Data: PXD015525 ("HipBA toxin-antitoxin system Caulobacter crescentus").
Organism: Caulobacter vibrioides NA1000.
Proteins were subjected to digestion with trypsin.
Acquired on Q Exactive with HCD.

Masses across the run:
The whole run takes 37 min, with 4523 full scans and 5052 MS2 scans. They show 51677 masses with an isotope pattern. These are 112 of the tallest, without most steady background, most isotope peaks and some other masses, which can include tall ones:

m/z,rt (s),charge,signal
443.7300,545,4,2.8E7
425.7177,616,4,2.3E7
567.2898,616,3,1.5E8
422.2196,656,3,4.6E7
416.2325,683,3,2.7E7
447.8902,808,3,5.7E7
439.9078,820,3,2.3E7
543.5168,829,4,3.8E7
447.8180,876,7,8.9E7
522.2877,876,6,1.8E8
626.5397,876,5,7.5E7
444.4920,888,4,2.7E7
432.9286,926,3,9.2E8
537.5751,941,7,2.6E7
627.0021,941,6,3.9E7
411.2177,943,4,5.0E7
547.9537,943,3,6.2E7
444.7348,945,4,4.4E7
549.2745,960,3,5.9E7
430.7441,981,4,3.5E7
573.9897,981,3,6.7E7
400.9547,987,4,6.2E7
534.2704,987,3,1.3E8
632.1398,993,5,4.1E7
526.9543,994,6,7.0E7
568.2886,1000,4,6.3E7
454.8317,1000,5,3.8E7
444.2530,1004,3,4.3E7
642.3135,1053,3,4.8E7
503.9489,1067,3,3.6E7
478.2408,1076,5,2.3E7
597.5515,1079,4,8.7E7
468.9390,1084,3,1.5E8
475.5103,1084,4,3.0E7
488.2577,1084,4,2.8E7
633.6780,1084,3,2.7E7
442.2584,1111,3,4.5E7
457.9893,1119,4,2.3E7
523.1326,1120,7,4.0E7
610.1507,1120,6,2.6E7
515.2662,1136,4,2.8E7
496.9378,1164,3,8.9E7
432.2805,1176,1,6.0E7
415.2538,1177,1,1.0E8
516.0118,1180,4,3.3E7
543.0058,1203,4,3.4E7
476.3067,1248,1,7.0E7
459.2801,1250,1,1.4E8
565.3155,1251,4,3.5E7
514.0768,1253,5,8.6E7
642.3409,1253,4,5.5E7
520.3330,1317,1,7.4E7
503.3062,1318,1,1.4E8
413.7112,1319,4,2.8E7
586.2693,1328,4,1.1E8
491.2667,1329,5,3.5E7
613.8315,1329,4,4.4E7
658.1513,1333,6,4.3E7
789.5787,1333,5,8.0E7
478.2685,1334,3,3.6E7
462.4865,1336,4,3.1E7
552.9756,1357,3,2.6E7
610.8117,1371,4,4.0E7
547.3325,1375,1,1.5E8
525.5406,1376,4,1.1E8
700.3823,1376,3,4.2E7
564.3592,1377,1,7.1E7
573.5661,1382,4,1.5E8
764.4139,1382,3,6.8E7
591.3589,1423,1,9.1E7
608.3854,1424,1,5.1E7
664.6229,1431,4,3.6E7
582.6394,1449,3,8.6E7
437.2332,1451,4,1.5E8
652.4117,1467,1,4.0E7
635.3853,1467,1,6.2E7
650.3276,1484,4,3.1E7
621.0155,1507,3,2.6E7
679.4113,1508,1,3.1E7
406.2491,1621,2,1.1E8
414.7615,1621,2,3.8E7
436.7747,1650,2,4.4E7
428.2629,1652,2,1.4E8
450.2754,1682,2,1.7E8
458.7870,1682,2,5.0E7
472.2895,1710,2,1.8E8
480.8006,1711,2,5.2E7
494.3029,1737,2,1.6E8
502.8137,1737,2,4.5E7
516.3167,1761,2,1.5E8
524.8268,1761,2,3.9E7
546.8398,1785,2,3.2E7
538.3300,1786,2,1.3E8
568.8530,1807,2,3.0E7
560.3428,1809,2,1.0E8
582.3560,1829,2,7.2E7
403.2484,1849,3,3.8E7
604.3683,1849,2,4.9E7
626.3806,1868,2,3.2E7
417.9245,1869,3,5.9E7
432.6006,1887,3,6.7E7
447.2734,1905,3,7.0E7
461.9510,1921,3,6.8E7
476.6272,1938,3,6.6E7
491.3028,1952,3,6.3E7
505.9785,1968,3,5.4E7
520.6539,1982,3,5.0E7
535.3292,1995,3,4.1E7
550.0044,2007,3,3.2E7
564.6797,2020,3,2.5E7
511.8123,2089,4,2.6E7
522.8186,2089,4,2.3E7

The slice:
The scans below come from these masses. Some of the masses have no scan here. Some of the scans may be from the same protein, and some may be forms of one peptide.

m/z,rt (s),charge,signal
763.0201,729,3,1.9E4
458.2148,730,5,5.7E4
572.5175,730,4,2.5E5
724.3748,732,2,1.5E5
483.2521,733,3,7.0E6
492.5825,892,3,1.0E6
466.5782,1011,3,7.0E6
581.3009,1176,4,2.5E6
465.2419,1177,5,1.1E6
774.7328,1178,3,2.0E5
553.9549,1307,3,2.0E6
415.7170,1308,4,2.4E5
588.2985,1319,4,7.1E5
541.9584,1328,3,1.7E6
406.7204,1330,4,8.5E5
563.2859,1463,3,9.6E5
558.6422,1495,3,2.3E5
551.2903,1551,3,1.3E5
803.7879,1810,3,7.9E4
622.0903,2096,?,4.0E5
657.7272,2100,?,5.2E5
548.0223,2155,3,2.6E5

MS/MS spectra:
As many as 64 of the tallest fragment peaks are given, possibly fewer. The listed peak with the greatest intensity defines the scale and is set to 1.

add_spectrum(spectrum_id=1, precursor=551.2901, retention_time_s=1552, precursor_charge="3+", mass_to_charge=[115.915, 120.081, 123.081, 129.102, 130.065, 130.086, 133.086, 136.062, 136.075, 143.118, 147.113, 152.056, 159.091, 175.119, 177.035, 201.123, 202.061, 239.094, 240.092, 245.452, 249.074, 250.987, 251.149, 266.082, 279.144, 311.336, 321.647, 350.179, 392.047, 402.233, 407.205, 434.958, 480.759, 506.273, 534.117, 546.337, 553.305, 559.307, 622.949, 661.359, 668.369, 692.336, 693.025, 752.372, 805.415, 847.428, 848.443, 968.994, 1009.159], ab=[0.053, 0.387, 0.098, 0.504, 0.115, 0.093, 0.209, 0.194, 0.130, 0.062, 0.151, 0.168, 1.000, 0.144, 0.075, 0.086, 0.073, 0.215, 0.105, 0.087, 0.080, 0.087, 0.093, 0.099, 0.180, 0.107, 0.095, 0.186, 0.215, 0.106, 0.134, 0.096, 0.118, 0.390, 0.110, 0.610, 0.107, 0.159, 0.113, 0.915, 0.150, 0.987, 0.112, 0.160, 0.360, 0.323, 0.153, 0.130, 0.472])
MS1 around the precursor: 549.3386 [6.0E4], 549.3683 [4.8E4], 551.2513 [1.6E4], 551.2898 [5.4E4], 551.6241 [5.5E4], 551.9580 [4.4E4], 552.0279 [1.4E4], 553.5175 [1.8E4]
Marked peaks:
| m/z | ion |
|---|---|
| 147.11 | y_1 |
| 546.34 | y_5 |
| 661.36 | y_6 |
| 847.43 | y_7 |
| 480.76 | y_8++ |
| 279.14 | b_2 |
| 350.18 | b_3 |
| 407.21 | b_4 |
| 506.27 | b_5 |
| 692.34 | b_7 |
| 805.42 | b_8 |
| 129.10 | y_1-H2O |
| 130.09 | y_1-NH3 |
| 559.31 | b_6-H2O |
| 251.15 | a_2 |
| 159.09 | imm. W |
Candidate: (fo)-LHAGVADLWDSGRVK [high, 90%]
From: alpha-L-rhamnosidase (CCNA_01029, A0A0H3C8G4)

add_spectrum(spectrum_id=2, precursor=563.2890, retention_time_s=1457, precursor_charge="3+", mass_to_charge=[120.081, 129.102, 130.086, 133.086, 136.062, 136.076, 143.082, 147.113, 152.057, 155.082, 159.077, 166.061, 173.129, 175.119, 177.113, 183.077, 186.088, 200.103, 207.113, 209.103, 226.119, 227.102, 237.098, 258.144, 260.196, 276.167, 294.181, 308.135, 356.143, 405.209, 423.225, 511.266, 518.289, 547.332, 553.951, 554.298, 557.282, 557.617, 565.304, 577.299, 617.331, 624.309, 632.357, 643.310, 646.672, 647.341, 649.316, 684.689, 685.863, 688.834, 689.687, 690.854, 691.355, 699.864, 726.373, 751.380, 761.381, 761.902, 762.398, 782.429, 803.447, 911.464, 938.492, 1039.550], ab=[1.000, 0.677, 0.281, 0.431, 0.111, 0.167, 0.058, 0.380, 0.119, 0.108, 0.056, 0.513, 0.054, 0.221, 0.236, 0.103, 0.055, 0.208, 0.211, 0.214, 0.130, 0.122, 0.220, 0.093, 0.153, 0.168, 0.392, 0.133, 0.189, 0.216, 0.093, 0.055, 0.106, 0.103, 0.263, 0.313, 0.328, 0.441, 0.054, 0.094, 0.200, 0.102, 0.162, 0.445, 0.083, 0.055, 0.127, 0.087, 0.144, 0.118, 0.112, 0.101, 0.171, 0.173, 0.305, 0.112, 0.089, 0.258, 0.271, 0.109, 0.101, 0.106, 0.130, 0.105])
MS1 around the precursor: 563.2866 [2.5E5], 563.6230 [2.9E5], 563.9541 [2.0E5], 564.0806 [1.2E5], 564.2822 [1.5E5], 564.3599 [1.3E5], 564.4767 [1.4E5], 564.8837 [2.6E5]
Marked peaks:
| m/z | ion |
|---|---|
| 147.11 | y_1 |
| 294.18 | y_2 |
| 423.23 | y_3 |
| 649.32 | y_5 |
| 690.85 | y_11++ |
| 726.37 | y_12++ |
| 761.90 | y_13++ |
| 166.06 | b_1 |
| 237.10 | b_2 |
| 308.14 | b_3 |
| 938.49 | b_8 |
| 1039.55 | b_9 |
| 129.10 | y_1-H2O |
| 130.09 | y_1-NH3 |
| 405.21 | y_3-H2O |
| 511.27 | b_9-H2O++ |
| 624.31 | b_11-H2O++ |
| 688.83 | b_12-H2O++ |
| 209.10 | a_2 |
| 557.28 | precursor-H2O+++ |
| 557.62 | precursor-NH3+++ |
| 143.08 | internal-AA |
| 227.10 | internal-PE |
| 356.14 | internal-PEE |
| 120.08 | imm. F |
| 762.40 | y_13++ M+1 |
Candidate: (fo)-HAAIDRFVTPEEFK [high, 85%]
From: Lipoyl synthase (lipA, B8GW82)

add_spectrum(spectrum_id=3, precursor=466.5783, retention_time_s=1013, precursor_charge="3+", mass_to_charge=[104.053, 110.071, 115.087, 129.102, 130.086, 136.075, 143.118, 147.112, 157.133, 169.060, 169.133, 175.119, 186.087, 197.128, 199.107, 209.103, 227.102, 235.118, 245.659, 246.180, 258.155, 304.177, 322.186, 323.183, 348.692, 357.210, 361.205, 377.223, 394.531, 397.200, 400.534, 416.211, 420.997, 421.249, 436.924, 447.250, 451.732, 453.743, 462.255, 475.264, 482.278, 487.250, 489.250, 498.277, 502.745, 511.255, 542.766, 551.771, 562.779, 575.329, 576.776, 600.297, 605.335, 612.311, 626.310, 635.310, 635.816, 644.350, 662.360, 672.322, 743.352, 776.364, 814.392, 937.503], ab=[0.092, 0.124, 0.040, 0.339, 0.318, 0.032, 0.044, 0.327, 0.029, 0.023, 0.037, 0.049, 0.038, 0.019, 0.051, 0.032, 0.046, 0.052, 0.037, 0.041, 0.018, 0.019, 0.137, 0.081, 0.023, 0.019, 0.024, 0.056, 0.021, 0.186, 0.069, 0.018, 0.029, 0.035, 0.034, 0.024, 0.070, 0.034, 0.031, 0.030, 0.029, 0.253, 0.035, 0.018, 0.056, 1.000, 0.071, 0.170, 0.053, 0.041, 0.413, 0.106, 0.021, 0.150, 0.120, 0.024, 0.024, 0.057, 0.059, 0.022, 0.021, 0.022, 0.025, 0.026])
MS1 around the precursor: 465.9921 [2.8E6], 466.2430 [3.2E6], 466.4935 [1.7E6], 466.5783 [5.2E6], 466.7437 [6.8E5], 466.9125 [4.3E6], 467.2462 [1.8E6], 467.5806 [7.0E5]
Marked peaks:
| m/z | ion |
|---|---|
| 147.11 | y_1 |
| 246.18 | y_2 |
| 377.22 | y_3 |
| 605.34 | y_5 |
| 258.16 | b_2 |
| 397.20 | b_6++ |
| 453.74 | b_7++ |
| 511.26 | b_8++ |
| 576.78 | b_9++ |
| 626.31 | b_10++ |
| 129.10 | y_1-H2O |
| 130.09 | y_1-NH3 |
| 612.31 | y_10-H2O++ |
| 498.28 | b_4-NH3 |
| 776.36 | b_6-NH3 |
| 502.75 | b_8-NH3++ |
| 104.05 | imm. M |
| 136.08 | imm. Y |
Candidate: RTTRYDIDMVK [very high, 99%]
From: NADH-quinone oxidoreductase subunit I (nuoI, Q9A6Y4)

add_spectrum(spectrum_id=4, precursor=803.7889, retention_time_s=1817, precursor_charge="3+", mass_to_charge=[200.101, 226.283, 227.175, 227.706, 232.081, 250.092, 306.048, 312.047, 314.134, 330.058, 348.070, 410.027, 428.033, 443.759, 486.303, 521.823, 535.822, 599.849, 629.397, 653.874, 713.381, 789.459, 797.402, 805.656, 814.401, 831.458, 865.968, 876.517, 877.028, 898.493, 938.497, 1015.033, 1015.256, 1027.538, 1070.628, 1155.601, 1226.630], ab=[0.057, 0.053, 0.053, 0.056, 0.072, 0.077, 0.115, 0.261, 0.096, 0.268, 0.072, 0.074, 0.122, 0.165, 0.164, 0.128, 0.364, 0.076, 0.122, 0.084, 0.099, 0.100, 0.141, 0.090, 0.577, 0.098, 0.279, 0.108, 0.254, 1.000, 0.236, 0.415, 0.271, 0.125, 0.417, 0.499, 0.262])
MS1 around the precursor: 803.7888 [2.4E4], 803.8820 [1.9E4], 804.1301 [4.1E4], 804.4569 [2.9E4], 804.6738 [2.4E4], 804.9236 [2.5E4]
Marked peaks:
| m/z | ion |
|---|---|
| 629.40 | y_5 |
| 898.49 | y_8 |
| 1027.54 | y_9 |
| 1155.60 | y_11 |
| 1226.63 | y_12 |
| 789.46 | b_8 |
| 443.76 | b_9++ |
| 1070.63 | b_11 |
| 535.82 | b_11++ |
| 200.10 | internal-AGA |
| 227.18 | internal-IL |
Candidate: IGPHILTGPIAIAGAEPGDILEVR [high, 90%]
From: Acetamidase/formamidase family protein (CCNA_02694, A0A0H3CCU8)

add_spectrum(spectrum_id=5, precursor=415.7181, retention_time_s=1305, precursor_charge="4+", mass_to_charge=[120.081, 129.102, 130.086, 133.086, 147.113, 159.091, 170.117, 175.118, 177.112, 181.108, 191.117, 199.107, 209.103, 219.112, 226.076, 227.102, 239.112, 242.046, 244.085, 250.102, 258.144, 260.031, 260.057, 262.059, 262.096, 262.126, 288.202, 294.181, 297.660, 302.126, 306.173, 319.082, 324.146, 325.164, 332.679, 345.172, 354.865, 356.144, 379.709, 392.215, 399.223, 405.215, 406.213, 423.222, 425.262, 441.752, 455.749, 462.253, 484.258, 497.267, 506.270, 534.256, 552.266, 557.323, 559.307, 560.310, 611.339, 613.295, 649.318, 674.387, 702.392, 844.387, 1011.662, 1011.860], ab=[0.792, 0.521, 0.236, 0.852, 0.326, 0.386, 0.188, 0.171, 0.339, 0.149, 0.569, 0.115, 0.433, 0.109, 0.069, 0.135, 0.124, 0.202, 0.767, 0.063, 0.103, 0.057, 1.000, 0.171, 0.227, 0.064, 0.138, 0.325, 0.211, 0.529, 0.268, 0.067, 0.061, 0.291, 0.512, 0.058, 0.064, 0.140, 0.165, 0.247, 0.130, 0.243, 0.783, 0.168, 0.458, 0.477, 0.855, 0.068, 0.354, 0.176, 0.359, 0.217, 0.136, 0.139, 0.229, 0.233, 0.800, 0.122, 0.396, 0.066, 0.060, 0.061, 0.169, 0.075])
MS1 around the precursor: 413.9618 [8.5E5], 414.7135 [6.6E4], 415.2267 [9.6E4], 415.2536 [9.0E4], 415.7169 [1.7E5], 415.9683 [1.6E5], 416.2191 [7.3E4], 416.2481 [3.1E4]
Relative to scan 2, this peptide measures about 28.00 Da lighter. Shared peaks include scan 2's y_1, y_2, y_3 and y_5. Shifted by that mass: that scan's b_2 to 209.10.
Marked peaks:
| m/z | ion |
|---|---|
| 147.11 | y_1 |
| 294.18 | y_2 |
| 423.22 | y_3 |
| 552.27 | y_4 |
| 649.32 | y_5 |
| 325.16 | y_5++ |
| 209.10 | b_2 |
| 332.68 | b_6++ |
| 406.21 | b_7++ |
| 455.75 | b_8++ |
| 506.27 | b_9++ |
| 129.10 | y_1-H2O |
| 130.09 | y_1-NH3 |
| 405.22 | y_3-H2O |
| 534.26 | y_4-H2O |
| 262.13 | b_3-H2O |
| 497.27 | b_9-H2O++ |
| 181.11 | a_2 |
| 356.14 | internal-PEE |
| 120.08 | imm. F |
Candidate: HAAIDRFVTPEEFK [very high, 99%]
From: Lipoyl synthase (lipA, B8GW82)

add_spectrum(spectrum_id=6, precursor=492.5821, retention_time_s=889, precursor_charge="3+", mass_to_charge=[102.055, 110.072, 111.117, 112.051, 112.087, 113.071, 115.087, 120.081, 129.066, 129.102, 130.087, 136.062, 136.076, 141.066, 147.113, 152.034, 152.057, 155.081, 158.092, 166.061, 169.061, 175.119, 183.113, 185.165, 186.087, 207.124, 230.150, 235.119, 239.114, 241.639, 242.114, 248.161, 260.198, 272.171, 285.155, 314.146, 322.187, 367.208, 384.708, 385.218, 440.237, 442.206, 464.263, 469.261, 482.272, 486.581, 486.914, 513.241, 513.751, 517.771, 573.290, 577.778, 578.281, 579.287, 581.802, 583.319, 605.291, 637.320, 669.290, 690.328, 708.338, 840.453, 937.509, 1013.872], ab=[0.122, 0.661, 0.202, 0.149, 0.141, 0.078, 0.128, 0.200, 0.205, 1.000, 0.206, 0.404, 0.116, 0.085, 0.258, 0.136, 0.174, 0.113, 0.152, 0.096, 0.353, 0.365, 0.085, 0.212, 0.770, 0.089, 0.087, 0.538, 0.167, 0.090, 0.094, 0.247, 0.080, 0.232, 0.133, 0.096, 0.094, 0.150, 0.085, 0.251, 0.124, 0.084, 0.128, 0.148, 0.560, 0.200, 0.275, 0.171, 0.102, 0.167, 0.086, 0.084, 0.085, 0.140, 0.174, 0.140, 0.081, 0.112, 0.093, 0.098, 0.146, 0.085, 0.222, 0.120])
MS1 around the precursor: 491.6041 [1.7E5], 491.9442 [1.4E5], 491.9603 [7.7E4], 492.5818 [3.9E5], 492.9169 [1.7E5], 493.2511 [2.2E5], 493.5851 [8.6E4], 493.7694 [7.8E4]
Marked peaks:
| m/z | ion |
|---|---|
| 175.12 | y_1 |
| 322.19 | y_2 |
| 579.29 | y_4 |
| 708.34 | y_5 |
| 517.77 | y_8++ |
| 581.80 | y_9++ |
| 440.24 | y_10+++ |
| 314.15 | b_2 |
| 442.21 | b_3 |
| 513.24 | b_4 |
| 384.71 | b_6++ |
| 513.75 | b_8++ |
| 577.78 | b_9++ |
| 158.09 | y_1-NH3 |
| 690.33 | y_5-H2O |
| 573.29 | y_9-NH3++ |
| 486.58 | precursor-H2O+++ |
| 486.91 | precursor-NH3+++ |
| 367.21 | internal-VRE-H2O |
| 385.22 | internal-VRE |
| 102.06 | imm. E |
| 112.09 | imm. R-NH3 |
| 120.08 | imm. F |
| 578.28 | b_9++ M+1 |
Candidate: (fo)-ERQAVREEQFR [low, 45%]
From: PspA/IM30 family regulatory protein (CCNA_02447, A0A0H3CC43), if the peptide is right

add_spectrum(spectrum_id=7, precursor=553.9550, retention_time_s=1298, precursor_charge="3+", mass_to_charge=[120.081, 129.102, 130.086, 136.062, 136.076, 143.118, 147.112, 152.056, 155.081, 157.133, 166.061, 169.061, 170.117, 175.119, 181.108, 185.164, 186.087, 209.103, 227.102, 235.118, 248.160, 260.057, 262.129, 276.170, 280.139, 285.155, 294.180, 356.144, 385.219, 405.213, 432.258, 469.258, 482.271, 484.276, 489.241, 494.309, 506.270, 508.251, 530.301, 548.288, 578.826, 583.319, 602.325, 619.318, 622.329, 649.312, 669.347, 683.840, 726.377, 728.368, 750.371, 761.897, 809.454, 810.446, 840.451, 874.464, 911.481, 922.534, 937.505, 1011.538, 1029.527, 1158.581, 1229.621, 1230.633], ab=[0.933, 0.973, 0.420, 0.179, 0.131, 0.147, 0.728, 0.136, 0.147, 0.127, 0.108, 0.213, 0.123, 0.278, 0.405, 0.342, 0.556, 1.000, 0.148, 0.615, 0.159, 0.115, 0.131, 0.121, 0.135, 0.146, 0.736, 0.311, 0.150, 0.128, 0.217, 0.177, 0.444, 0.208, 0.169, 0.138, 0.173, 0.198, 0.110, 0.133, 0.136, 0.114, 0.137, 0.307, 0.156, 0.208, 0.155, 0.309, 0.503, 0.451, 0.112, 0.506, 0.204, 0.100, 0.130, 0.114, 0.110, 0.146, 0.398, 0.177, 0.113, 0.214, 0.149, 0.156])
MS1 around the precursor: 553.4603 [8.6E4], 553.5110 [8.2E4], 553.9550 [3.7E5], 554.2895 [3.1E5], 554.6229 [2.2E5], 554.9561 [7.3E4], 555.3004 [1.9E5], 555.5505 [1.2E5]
The same neutral mass as scan 5, in a different charge state and at about the same time. Recurring here: that scan's b_2, b_9++, y_1, y_2 and y_5.
Marked peaks:
| m/z | ion |
|---|---|
| 147.11 | y_1 |
| 294.18 | y_2 |
| 649.31 | y_5 |
| 750.37 | y_6 |
| 726.38 | y_12++ |
| 761.90 | y_13++ |
| 209.10 | b_2 |
| 280.14 | b_3 |
| 508.25 | b_5 |
| 1011.54 | b_9 |
| 506.27 | b_9++ |
| 619.32 | b_11++ |
| 683.84 | b_12++ |
| 129.10 | y_1-H2O |
| 130.09 | y_1-NH3 |
| 276.17 | y_2-H2O |
| 405.21 | y_3-H2O |
| 262.13 | b_3-H2O |
| 181.11 | a_2 |
| 227.10 | internal-PE |
| 356.14 | internal-PEE |
| 385.22 | internal-IDR |
| 120.08 | imm. F |
Candidate: HAAIDRFVTPEEFK [very high, 99%]
From: Lipoyl synthase (lipA, B8GW82)

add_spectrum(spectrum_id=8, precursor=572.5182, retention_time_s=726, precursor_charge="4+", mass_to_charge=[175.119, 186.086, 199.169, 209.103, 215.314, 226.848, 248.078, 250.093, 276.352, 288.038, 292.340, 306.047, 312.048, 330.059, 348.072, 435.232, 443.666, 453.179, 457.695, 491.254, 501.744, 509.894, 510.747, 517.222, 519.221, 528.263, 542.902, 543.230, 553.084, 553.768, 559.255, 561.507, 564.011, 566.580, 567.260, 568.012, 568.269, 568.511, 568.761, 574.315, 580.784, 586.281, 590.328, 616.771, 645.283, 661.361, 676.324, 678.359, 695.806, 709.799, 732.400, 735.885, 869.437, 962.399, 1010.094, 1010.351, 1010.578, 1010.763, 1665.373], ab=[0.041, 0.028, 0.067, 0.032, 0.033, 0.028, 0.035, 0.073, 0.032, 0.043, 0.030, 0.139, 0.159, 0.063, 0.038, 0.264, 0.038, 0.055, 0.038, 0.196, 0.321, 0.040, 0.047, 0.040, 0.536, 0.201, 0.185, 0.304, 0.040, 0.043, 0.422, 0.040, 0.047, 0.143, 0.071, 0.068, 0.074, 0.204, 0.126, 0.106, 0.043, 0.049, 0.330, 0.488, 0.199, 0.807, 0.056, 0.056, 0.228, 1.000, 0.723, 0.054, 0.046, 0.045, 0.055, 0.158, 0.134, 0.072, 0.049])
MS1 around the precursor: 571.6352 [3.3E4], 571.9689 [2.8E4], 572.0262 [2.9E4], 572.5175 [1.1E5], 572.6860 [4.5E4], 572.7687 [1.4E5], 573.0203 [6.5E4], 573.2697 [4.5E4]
Marked peaks:
| m/z | ion |
|---|---|
| 175.12 | y_1 |
| 491.25 | y_4 |
| 590.33 | y_5 |
| 661.36 | y_6 |
| 732.40 | y_7 |
| 435.23 | y_8++ |
| 528.26 | y_10++ |
| 501.74 | b_9++ |
| 559.26 | b_10++ |
| 616.77 | b_11++ |
| 645.28 | b_12++ |
| 709.80 | b_13++ |
| 519.22 | b_14+++ |
| 542.90 | b_15+++ |
| 566.58 | b_16+++ |
| 869.44 | b_8-H2O |
| 568.01 | precursor-H2O++++ |
| 209.10 | internal-HA |
Candidate: RMRGETGVDDDGEHAAVSQTR [very high, 99%]
From: PAS family GGDEF/EAL protein (CCNA_00777, A0A0H3C695)

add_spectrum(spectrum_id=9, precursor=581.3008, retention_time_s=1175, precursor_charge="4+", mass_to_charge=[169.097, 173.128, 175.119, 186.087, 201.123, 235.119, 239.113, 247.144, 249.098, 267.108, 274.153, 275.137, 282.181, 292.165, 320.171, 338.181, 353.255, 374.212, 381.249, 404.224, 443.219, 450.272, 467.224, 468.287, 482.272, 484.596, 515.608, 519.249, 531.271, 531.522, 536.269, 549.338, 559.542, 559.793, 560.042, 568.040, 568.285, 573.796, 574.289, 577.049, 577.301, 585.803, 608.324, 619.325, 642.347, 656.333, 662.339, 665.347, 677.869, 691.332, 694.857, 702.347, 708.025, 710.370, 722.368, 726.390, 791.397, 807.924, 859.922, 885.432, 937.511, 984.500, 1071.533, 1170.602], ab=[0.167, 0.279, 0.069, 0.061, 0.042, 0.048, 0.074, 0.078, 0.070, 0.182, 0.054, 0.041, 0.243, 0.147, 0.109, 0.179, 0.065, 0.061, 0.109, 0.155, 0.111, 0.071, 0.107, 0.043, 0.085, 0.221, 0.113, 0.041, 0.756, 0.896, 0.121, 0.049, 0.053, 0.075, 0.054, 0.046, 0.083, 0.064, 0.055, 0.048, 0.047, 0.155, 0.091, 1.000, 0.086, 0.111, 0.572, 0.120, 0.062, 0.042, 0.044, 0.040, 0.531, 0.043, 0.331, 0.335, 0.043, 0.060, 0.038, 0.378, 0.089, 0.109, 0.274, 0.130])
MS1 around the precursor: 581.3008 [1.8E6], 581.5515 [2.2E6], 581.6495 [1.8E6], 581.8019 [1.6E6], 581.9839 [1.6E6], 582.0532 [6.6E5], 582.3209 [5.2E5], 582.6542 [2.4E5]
Marked peaks:
| m/z | ion |
|---|---|
| 175.12 | y_1 |
| 404.22 | y_4 |
| 519.25 | y_5 |
| 691.33 | y_7 |
| 573.80 | y_11++ |
| 694.86 | y_13++ |
| 515.61 | y_14+++ |
| 619.33 | y_17+++ |
| 662.34 | y_18+++ |
| 708.03 | y_19+++ |
| 531.27 | y_19++++ |
| 559.54 | y_20++++ |
| 201.12 | b_2 |
| 338.18 | b_3 |
| 467.22 | b_4 |
| 320.17 | b_3-H2O |
| 173.13 | a_2 |
| 531.52 | y_19++++ M+1 |
| 559.79 | y_20++++ M+1 |
| 560.04 | y_20++++ M+2 |
Candidate: SLHEPVDRLELARDTADATGR [very high, 99%]
From: Two-component response regulator petR (CCNA_03026, A0A0H3CC56)
Likely co-fragmented peptide: KYPAIVSVYGGPHAQR, charge 3, m/z 581.65; its peaks: b_2 292.17, y_3 374.21, y_5 608.32, y_6 665.35, y_7 722.37, y_8 885.43, y_9 984.50, y_10 1071.53, y_11 1170.60

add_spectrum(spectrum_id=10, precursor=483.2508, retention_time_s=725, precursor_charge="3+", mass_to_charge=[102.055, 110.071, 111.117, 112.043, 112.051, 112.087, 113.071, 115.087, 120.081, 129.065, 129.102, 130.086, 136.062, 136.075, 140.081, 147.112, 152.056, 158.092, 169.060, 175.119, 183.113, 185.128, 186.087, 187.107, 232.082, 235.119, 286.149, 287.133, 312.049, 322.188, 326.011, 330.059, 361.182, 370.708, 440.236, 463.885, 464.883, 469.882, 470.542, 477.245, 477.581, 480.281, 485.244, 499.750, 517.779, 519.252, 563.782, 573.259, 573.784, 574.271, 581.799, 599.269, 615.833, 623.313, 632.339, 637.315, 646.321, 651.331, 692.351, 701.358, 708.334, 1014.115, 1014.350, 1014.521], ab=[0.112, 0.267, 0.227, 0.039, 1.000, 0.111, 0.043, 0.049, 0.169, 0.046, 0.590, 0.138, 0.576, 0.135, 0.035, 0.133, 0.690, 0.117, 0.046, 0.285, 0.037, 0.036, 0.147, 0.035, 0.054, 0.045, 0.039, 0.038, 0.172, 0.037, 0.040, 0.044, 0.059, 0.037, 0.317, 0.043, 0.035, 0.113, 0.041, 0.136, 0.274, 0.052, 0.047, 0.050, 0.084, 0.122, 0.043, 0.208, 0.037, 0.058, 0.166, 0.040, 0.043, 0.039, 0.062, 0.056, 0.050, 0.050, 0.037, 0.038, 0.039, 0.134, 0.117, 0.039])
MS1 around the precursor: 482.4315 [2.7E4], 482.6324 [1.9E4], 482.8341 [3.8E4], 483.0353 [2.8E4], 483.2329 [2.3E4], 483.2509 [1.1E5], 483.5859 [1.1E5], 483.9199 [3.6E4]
Marked peaks:
| m/z | ion |
|---|---|
| 175.12 | y_1 |
| 322.19 | y_2 |
| 708.33 | y_5 |
| 517.78 | y_8++ |
| 581.80 | y_9++ |
| 440.24 | y_10+++ |
| 286.15 | b_2 |
| 485.24 | b_4 |
| 370.71 | b_6++ |
| 499.75 | b_8++ |
| 563.78 | b_9++ |
| 637.32 | b_10++ |
| 158.09 | y_1-NH3 |
| 651.33 | y_10-NH3++ |
| 102.06 | a_1 |
| 477.25 | precursor-H2O+++ |
| 477.58 | precursor-NH3+++ |
| 112.09 | imm. R-NH3 |
| 120.08 | imm. F |
Candidate: ERQAVREEQFR [very high, 99%]
From: PspA/IM30 family regulatory protein (CCNA_02447, A0A0H3CC43)

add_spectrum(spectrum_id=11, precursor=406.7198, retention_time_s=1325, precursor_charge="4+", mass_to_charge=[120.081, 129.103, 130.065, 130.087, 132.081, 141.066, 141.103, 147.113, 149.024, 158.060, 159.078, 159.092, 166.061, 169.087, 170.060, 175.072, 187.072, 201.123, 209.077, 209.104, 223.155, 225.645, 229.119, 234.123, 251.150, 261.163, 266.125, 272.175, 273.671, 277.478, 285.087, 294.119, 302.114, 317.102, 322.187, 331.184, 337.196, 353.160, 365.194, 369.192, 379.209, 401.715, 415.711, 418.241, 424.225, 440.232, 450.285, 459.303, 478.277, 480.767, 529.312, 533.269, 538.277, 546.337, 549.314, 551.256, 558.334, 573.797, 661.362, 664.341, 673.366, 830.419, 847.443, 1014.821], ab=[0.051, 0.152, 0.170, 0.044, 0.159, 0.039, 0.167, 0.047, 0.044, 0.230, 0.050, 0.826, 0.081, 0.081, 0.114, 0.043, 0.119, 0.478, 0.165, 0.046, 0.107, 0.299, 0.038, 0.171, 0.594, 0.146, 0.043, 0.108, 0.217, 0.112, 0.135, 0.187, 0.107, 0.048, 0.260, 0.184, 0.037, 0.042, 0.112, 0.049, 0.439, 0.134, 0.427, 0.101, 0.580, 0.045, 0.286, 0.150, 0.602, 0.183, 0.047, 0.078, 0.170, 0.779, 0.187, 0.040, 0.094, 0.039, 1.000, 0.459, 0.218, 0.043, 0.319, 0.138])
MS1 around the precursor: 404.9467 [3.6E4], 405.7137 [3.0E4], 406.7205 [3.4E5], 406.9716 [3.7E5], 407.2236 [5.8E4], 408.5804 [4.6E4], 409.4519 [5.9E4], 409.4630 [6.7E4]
Compared with scan 1, this peptide measures about 28.00 Da lighter. Shared peaks include scan 1's y_1, y_5, y_6, y_7 and y_8++. Shifted by that mass: scan 1's b_2 to 251.15, b_3 to 322.19, b_4 to 379.21, b_5 to 478.28, b_7 to 664.34.
Marked peaks:
| m/z | ion |
|---|---|
| 147.11 | y_1 |
| 459.30 | y_4 |
| 546.34 | y_5 |
| 273.67 | y_5++ |
| 661.36 | y_6 |
| 331.18 | y_6++ |
| 847.44 | y_7 |
| 424.23 | y_7++ |
| 480.77 | y_8++ |
| 538.28 | y_9++ |
| 573.80 | y_10++ |
| 251.15 | b_2 |
| 322.19 | b_3 |
| 379.21 | b_4 |
| 478.28 | b_5 |
| 549.31 | b_6 |
| 664.34 | b_7 |
| 129.10 | y_1-H2O |
| 130.09 | y_1-NH3 |
| 529.31 | y_5-NH3 |
| 830.42 | y_7-NH3 |
| 415.71 | y_7-NH3++ |
| 223.16 | a_2 |
| 450.29 | a_5 |
| 187.07 | internal-AD |
| 201.12 | internal-DL-CO |
| 209.10 | internal-HA |
| 229.12 | internal-DL |
| 266.13 | internal-HAG |
| 302.11 | internal-WD |
| 365.19 | internal-HAGV |
| 159.09 | imm. W |
Candidate: LHAGVADLWDSGRVK [very high, 99%]
From: alpha-L-rhamnosidase (CCNA_01029, A0A0H3C8G4)

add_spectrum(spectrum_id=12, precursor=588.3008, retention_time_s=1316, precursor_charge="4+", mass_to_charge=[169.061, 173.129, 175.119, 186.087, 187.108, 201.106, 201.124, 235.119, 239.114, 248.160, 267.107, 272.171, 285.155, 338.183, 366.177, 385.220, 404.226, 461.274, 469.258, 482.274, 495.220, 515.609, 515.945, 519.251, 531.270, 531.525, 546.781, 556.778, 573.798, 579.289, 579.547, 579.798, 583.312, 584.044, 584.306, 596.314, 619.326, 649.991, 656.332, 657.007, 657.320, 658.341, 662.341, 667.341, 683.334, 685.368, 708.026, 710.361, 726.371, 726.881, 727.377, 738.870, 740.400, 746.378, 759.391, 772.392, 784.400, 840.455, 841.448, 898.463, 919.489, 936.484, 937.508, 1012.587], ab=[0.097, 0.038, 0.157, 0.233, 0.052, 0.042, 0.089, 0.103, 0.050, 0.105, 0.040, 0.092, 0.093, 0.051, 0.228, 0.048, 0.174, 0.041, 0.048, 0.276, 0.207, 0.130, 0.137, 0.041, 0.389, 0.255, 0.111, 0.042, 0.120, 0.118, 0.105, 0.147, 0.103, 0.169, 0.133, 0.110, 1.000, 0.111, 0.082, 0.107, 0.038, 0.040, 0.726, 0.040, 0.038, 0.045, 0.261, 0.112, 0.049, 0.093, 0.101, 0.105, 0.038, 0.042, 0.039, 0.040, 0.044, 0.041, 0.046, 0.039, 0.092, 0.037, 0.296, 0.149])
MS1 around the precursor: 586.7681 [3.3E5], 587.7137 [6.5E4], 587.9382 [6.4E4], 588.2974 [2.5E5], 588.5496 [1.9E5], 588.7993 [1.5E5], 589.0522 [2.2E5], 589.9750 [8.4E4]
Marked peaks:
| m/z | ion |
|---|---|
| 175.12 | y_1 |
| 404.23 | y_4 |
| 519.25 | y_5 |
| 573.80 | y_11++ |
| 619.33 | y_17+++ |
| 662.34 | y_18+++ |
| 708.03 | y_19+++ |
| 531.27 | y_19++++ |
| 366.18 | b_3 |
| 495.22 | b_4 |
| 515.61 | b_13+++ |
| 919.49 | y_17-H2O++ |
| 201.12 | a_2 |
| 338.18 | a_3 |
| 584.04 | precursor-NH3++++ |
| 239.11 | internal-HE-CO |
| 267.11 | internal-HE |
| 385.22 | internal-DRL |
| 515.95 | b_13+++ M+1 |
| 531.53 | y_19++++ M+1 |
Candidate: (fo)-SLHEPVDRLELARDTADATGR [very low, 30%]
From: Two-component response regulator petR (CCNA_03026, A0A0H3CC56), if the peptide is right

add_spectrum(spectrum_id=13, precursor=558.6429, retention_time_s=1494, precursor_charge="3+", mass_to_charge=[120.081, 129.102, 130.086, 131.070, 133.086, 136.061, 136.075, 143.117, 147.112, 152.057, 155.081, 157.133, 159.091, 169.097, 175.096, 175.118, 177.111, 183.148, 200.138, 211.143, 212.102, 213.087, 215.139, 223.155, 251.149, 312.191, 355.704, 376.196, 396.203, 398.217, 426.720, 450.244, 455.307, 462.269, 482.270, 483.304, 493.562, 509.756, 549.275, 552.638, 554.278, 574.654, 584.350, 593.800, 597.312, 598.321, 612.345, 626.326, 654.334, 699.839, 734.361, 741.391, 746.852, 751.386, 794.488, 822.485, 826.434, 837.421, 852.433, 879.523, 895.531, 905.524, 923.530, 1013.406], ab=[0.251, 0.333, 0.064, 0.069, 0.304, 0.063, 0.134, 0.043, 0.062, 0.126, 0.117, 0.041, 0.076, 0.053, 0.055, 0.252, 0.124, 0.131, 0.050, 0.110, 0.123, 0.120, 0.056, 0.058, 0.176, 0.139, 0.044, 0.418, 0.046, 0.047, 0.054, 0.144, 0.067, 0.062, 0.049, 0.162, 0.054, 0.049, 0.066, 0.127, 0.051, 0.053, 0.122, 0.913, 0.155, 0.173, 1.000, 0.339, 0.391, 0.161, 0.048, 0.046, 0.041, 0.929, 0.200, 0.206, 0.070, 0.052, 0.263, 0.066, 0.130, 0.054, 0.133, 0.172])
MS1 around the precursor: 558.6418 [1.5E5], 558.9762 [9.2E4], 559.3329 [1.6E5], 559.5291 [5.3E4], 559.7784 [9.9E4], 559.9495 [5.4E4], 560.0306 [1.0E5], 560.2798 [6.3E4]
Marked peaks:
| m/z | ion |
|---|---|
| 175.12 | y_1 |
| 450.24 | y_4 |
| 597.31 | y_5 |
| 654.33 | y_6 |
| 751.39 | y_7 |
| 376.20 | y_7++ |
| 852.43 | y_8 |
| 426.72 | y_8++ |
| 483.30 | b_5 |
| 612.35 | b_6 |
| 822.49 | b_8 |
| 923.53 | b_9 |
| 462.27 | b_9++ |
| 734.36 | y_7-NH3 |
| 120.08 | b_2-NH3++ |
| 905.52 | b_9-H2O |
| 741.39 | b_15-H2O++ |
| 455.31 | a_5 |
| 584.35 | a_6 |
| 794.49 | a_8 |
| 895.53 | a_9 |
| 552.64 | precursor-H2O+++ |
| 155.08 | internal-PG |
| 183.15 | internal-PI-CO |
| 211.14 | internal-PI |
| 215.14 | internal-IT |
| 312.19 | internal-PIT |
Candidate: RVAGVEPITPGFGAFR [very high, 99%]
From: alpha-L-rhamnosidase (CCNA_01029, A0A0H3C8G4)

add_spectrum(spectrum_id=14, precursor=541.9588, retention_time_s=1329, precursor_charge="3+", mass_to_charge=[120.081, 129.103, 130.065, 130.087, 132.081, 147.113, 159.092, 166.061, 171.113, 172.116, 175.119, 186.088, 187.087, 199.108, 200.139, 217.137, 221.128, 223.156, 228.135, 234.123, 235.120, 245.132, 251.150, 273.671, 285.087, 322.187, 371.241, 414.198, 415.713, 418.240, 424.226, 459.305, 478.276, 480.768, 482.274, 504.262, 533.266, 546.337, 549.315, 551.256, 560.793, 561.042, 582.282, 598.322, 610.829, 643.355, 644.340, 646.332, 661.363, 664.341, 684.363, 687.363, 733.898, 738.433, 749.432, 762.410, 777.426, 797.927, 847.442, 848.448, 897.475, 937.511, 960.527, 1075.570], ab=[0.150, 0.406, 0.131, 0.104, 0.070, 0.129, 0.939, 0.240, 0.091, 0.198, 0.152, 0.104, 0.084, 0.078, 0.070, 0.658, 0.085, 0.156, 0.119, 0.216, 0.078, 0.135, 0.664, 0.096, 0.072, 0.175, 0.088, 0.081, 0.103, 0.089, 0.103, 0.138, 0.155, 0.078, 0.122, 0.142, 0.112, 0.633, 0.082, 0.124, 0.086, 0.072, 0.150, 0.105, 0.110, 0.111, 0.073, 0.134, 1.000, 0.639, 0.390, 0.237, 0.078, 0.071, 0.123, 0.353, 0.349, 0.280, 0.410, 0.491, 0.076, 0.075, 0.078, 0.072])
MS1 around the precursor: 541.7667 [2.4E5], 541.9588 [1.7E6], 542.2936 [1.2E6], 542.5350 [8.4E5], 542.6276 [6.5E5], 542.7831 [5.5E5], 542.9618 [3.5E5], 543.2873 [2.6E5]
Same neutral mass as scan 11, in a different charge state and at about the same time. The peaks in common include scan 11's y_1, y_4, y_5, y_5++, y_6, y_7, y_7++ and y_8++.
Marked peaks:
| m/z | ion |
|---|---|
| 147.11 | y_1 |
| 459.31 | y_4 |
| 546.34 | y_5 |
| 273.67 | y_5++ |
| 661.36 | y_6 |
| 847.44 | y_7 |
| 424.23 | y_7++ |
| 960.53 | y_8 |
| 480.77 | y_8++ |
| 687.36 | y_13++ |
| 504.26 | y_14+++ |
| 251.15 | b_2 |
| 322.19 | b_3 |
| 478.28 | b_5 |
| 549.32 | b_6 |
| 664.34 | b_7 |
| 777.43 | b_8 |
| 129.10 | y_1-H2O |
| 130.09 | y_1-NH3 |
| 643.36 | y_6-H2O |
| 644.34 | y_6-NH3 |
| 415.71 | y_7-NH3++ |
| 646.33 | b_7-H2O |
| 223.16 | a_2 |
| 749.43 | a_8 |
| 171.11 | internal-VA |
| 228.14 | internal-AGV |
| 159.09 | imm. W |
Candidate: LHAGVADLWDSGRVK [very high, 99%]
From: alpha-L-rhamnosidase (CCNA_01029, A0A0H3C8G4)

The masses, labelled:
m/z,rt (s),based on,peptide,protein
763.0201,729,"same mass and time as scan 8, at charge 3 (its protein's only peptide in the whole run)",RMRGETGVDDDGEHAAVSQTR,PAS family GGDEF/EAL protein (A0A0H3C695) (rests on one peptide)
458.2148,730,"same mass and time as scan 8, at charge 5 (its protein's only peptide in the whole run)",RMRGETGVDDDGEHAAVSQTR,PAS family GGDEF/EAL protein (A0A0H3C695) (rests on one peptide)
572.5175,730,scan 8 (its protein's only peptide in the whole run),RMRGETGVDDDGEHAAVSQTR,PAS family GGDEF/EAL protein (A0A0H3C695) (rests on one peptide)
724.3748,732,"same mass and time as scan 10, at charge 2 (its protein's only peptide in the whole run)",ERQAVREEQFR,PspA/IM30 family regulatory protein (A0A0H3CC43) (rests on one peptide)
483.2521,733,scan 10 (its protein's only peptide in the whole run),ERQAVREEQFR,PspA/IM30 family regulatory protein (A0A0H3CC43) (rests on one peptide)
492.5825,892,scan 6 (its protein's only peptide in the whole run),(fo)-ERQAVREEQFR (only a guess),"PspA/IM30 family regulatory protein (A0A0H3CC43), if the peptide is right (rests on one peptide)"
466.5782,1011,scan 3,RTTRYDIDMVK,nuoI
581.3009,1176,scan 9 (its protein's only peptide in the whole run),SLHEPVDRLELARDTADATGR,Two-component response regulator petR (A0A0H3CC56) (rests on one peptide)
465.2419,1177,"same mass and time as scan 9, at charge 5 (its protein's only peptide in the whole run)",SLHEPVDRLELARDTADATGR,Two-component response regulator petR (A0A0H3CC56) (rests on one peptide)
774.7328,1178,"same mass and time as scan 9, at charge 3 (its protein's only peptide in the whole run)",SLHEPVDRLELARDTADATGR,Two-component response regulator petR (A0A0H3CC56) (rests on one peptide)
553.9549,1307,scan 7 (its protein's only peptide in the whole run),HAAIDRFVTPEEFK,lipA (rests on one peptide)
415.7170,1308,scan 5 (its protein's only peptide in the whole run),HAAIDRFVTPEEFK,lipA (rests on one peptide)
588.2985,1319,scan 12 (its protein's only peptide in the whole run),(fo)-SLHEPVDRLELARDTADATGR (only a guess),"Two-component response regulator petR (A0A0H3CC56), if the peptide is right (rests on one peptide)"
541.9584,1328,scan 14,LHAGVADLWDSGRVK,alpha-L-rhamnosidase (A0A0H3C8G4)
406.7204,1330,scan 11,LHAGVADLWDSGRVK,alpha-L-rhamnosidase (A0A0H3C8G4)
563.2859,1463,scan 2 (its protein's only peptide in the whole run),(fo)-HAAIDRFVTPEEFK,lipA (rests on one peptide)
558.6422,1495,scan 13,RVAGVEPITPGFGAFR,alpha-L-rhamnosidase (A0A0H3C8G4)
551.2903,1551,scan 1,(fo)-LHAGVADLWDSGRVK,alpha-L-rhamnosidase (A0A0H3C8G4)
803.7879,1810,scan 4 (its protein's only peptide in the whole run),IGPHILTGPIAIAGAEPGDILEVR,Acetamidase/formamidase family protein (A0A0H3CCU8) (rests on one peptide)
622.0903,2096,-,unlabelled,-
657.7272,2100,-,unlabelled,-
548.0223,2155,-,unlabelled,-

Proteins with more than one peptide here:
- Scans 1, 11, 13 and 14: 2 peptides of alpha-L-rhamnosidase (CCNA_01029, A0A0H3C8G4). These scans cover residues 79-93 and 942-957 of its 1027 residues.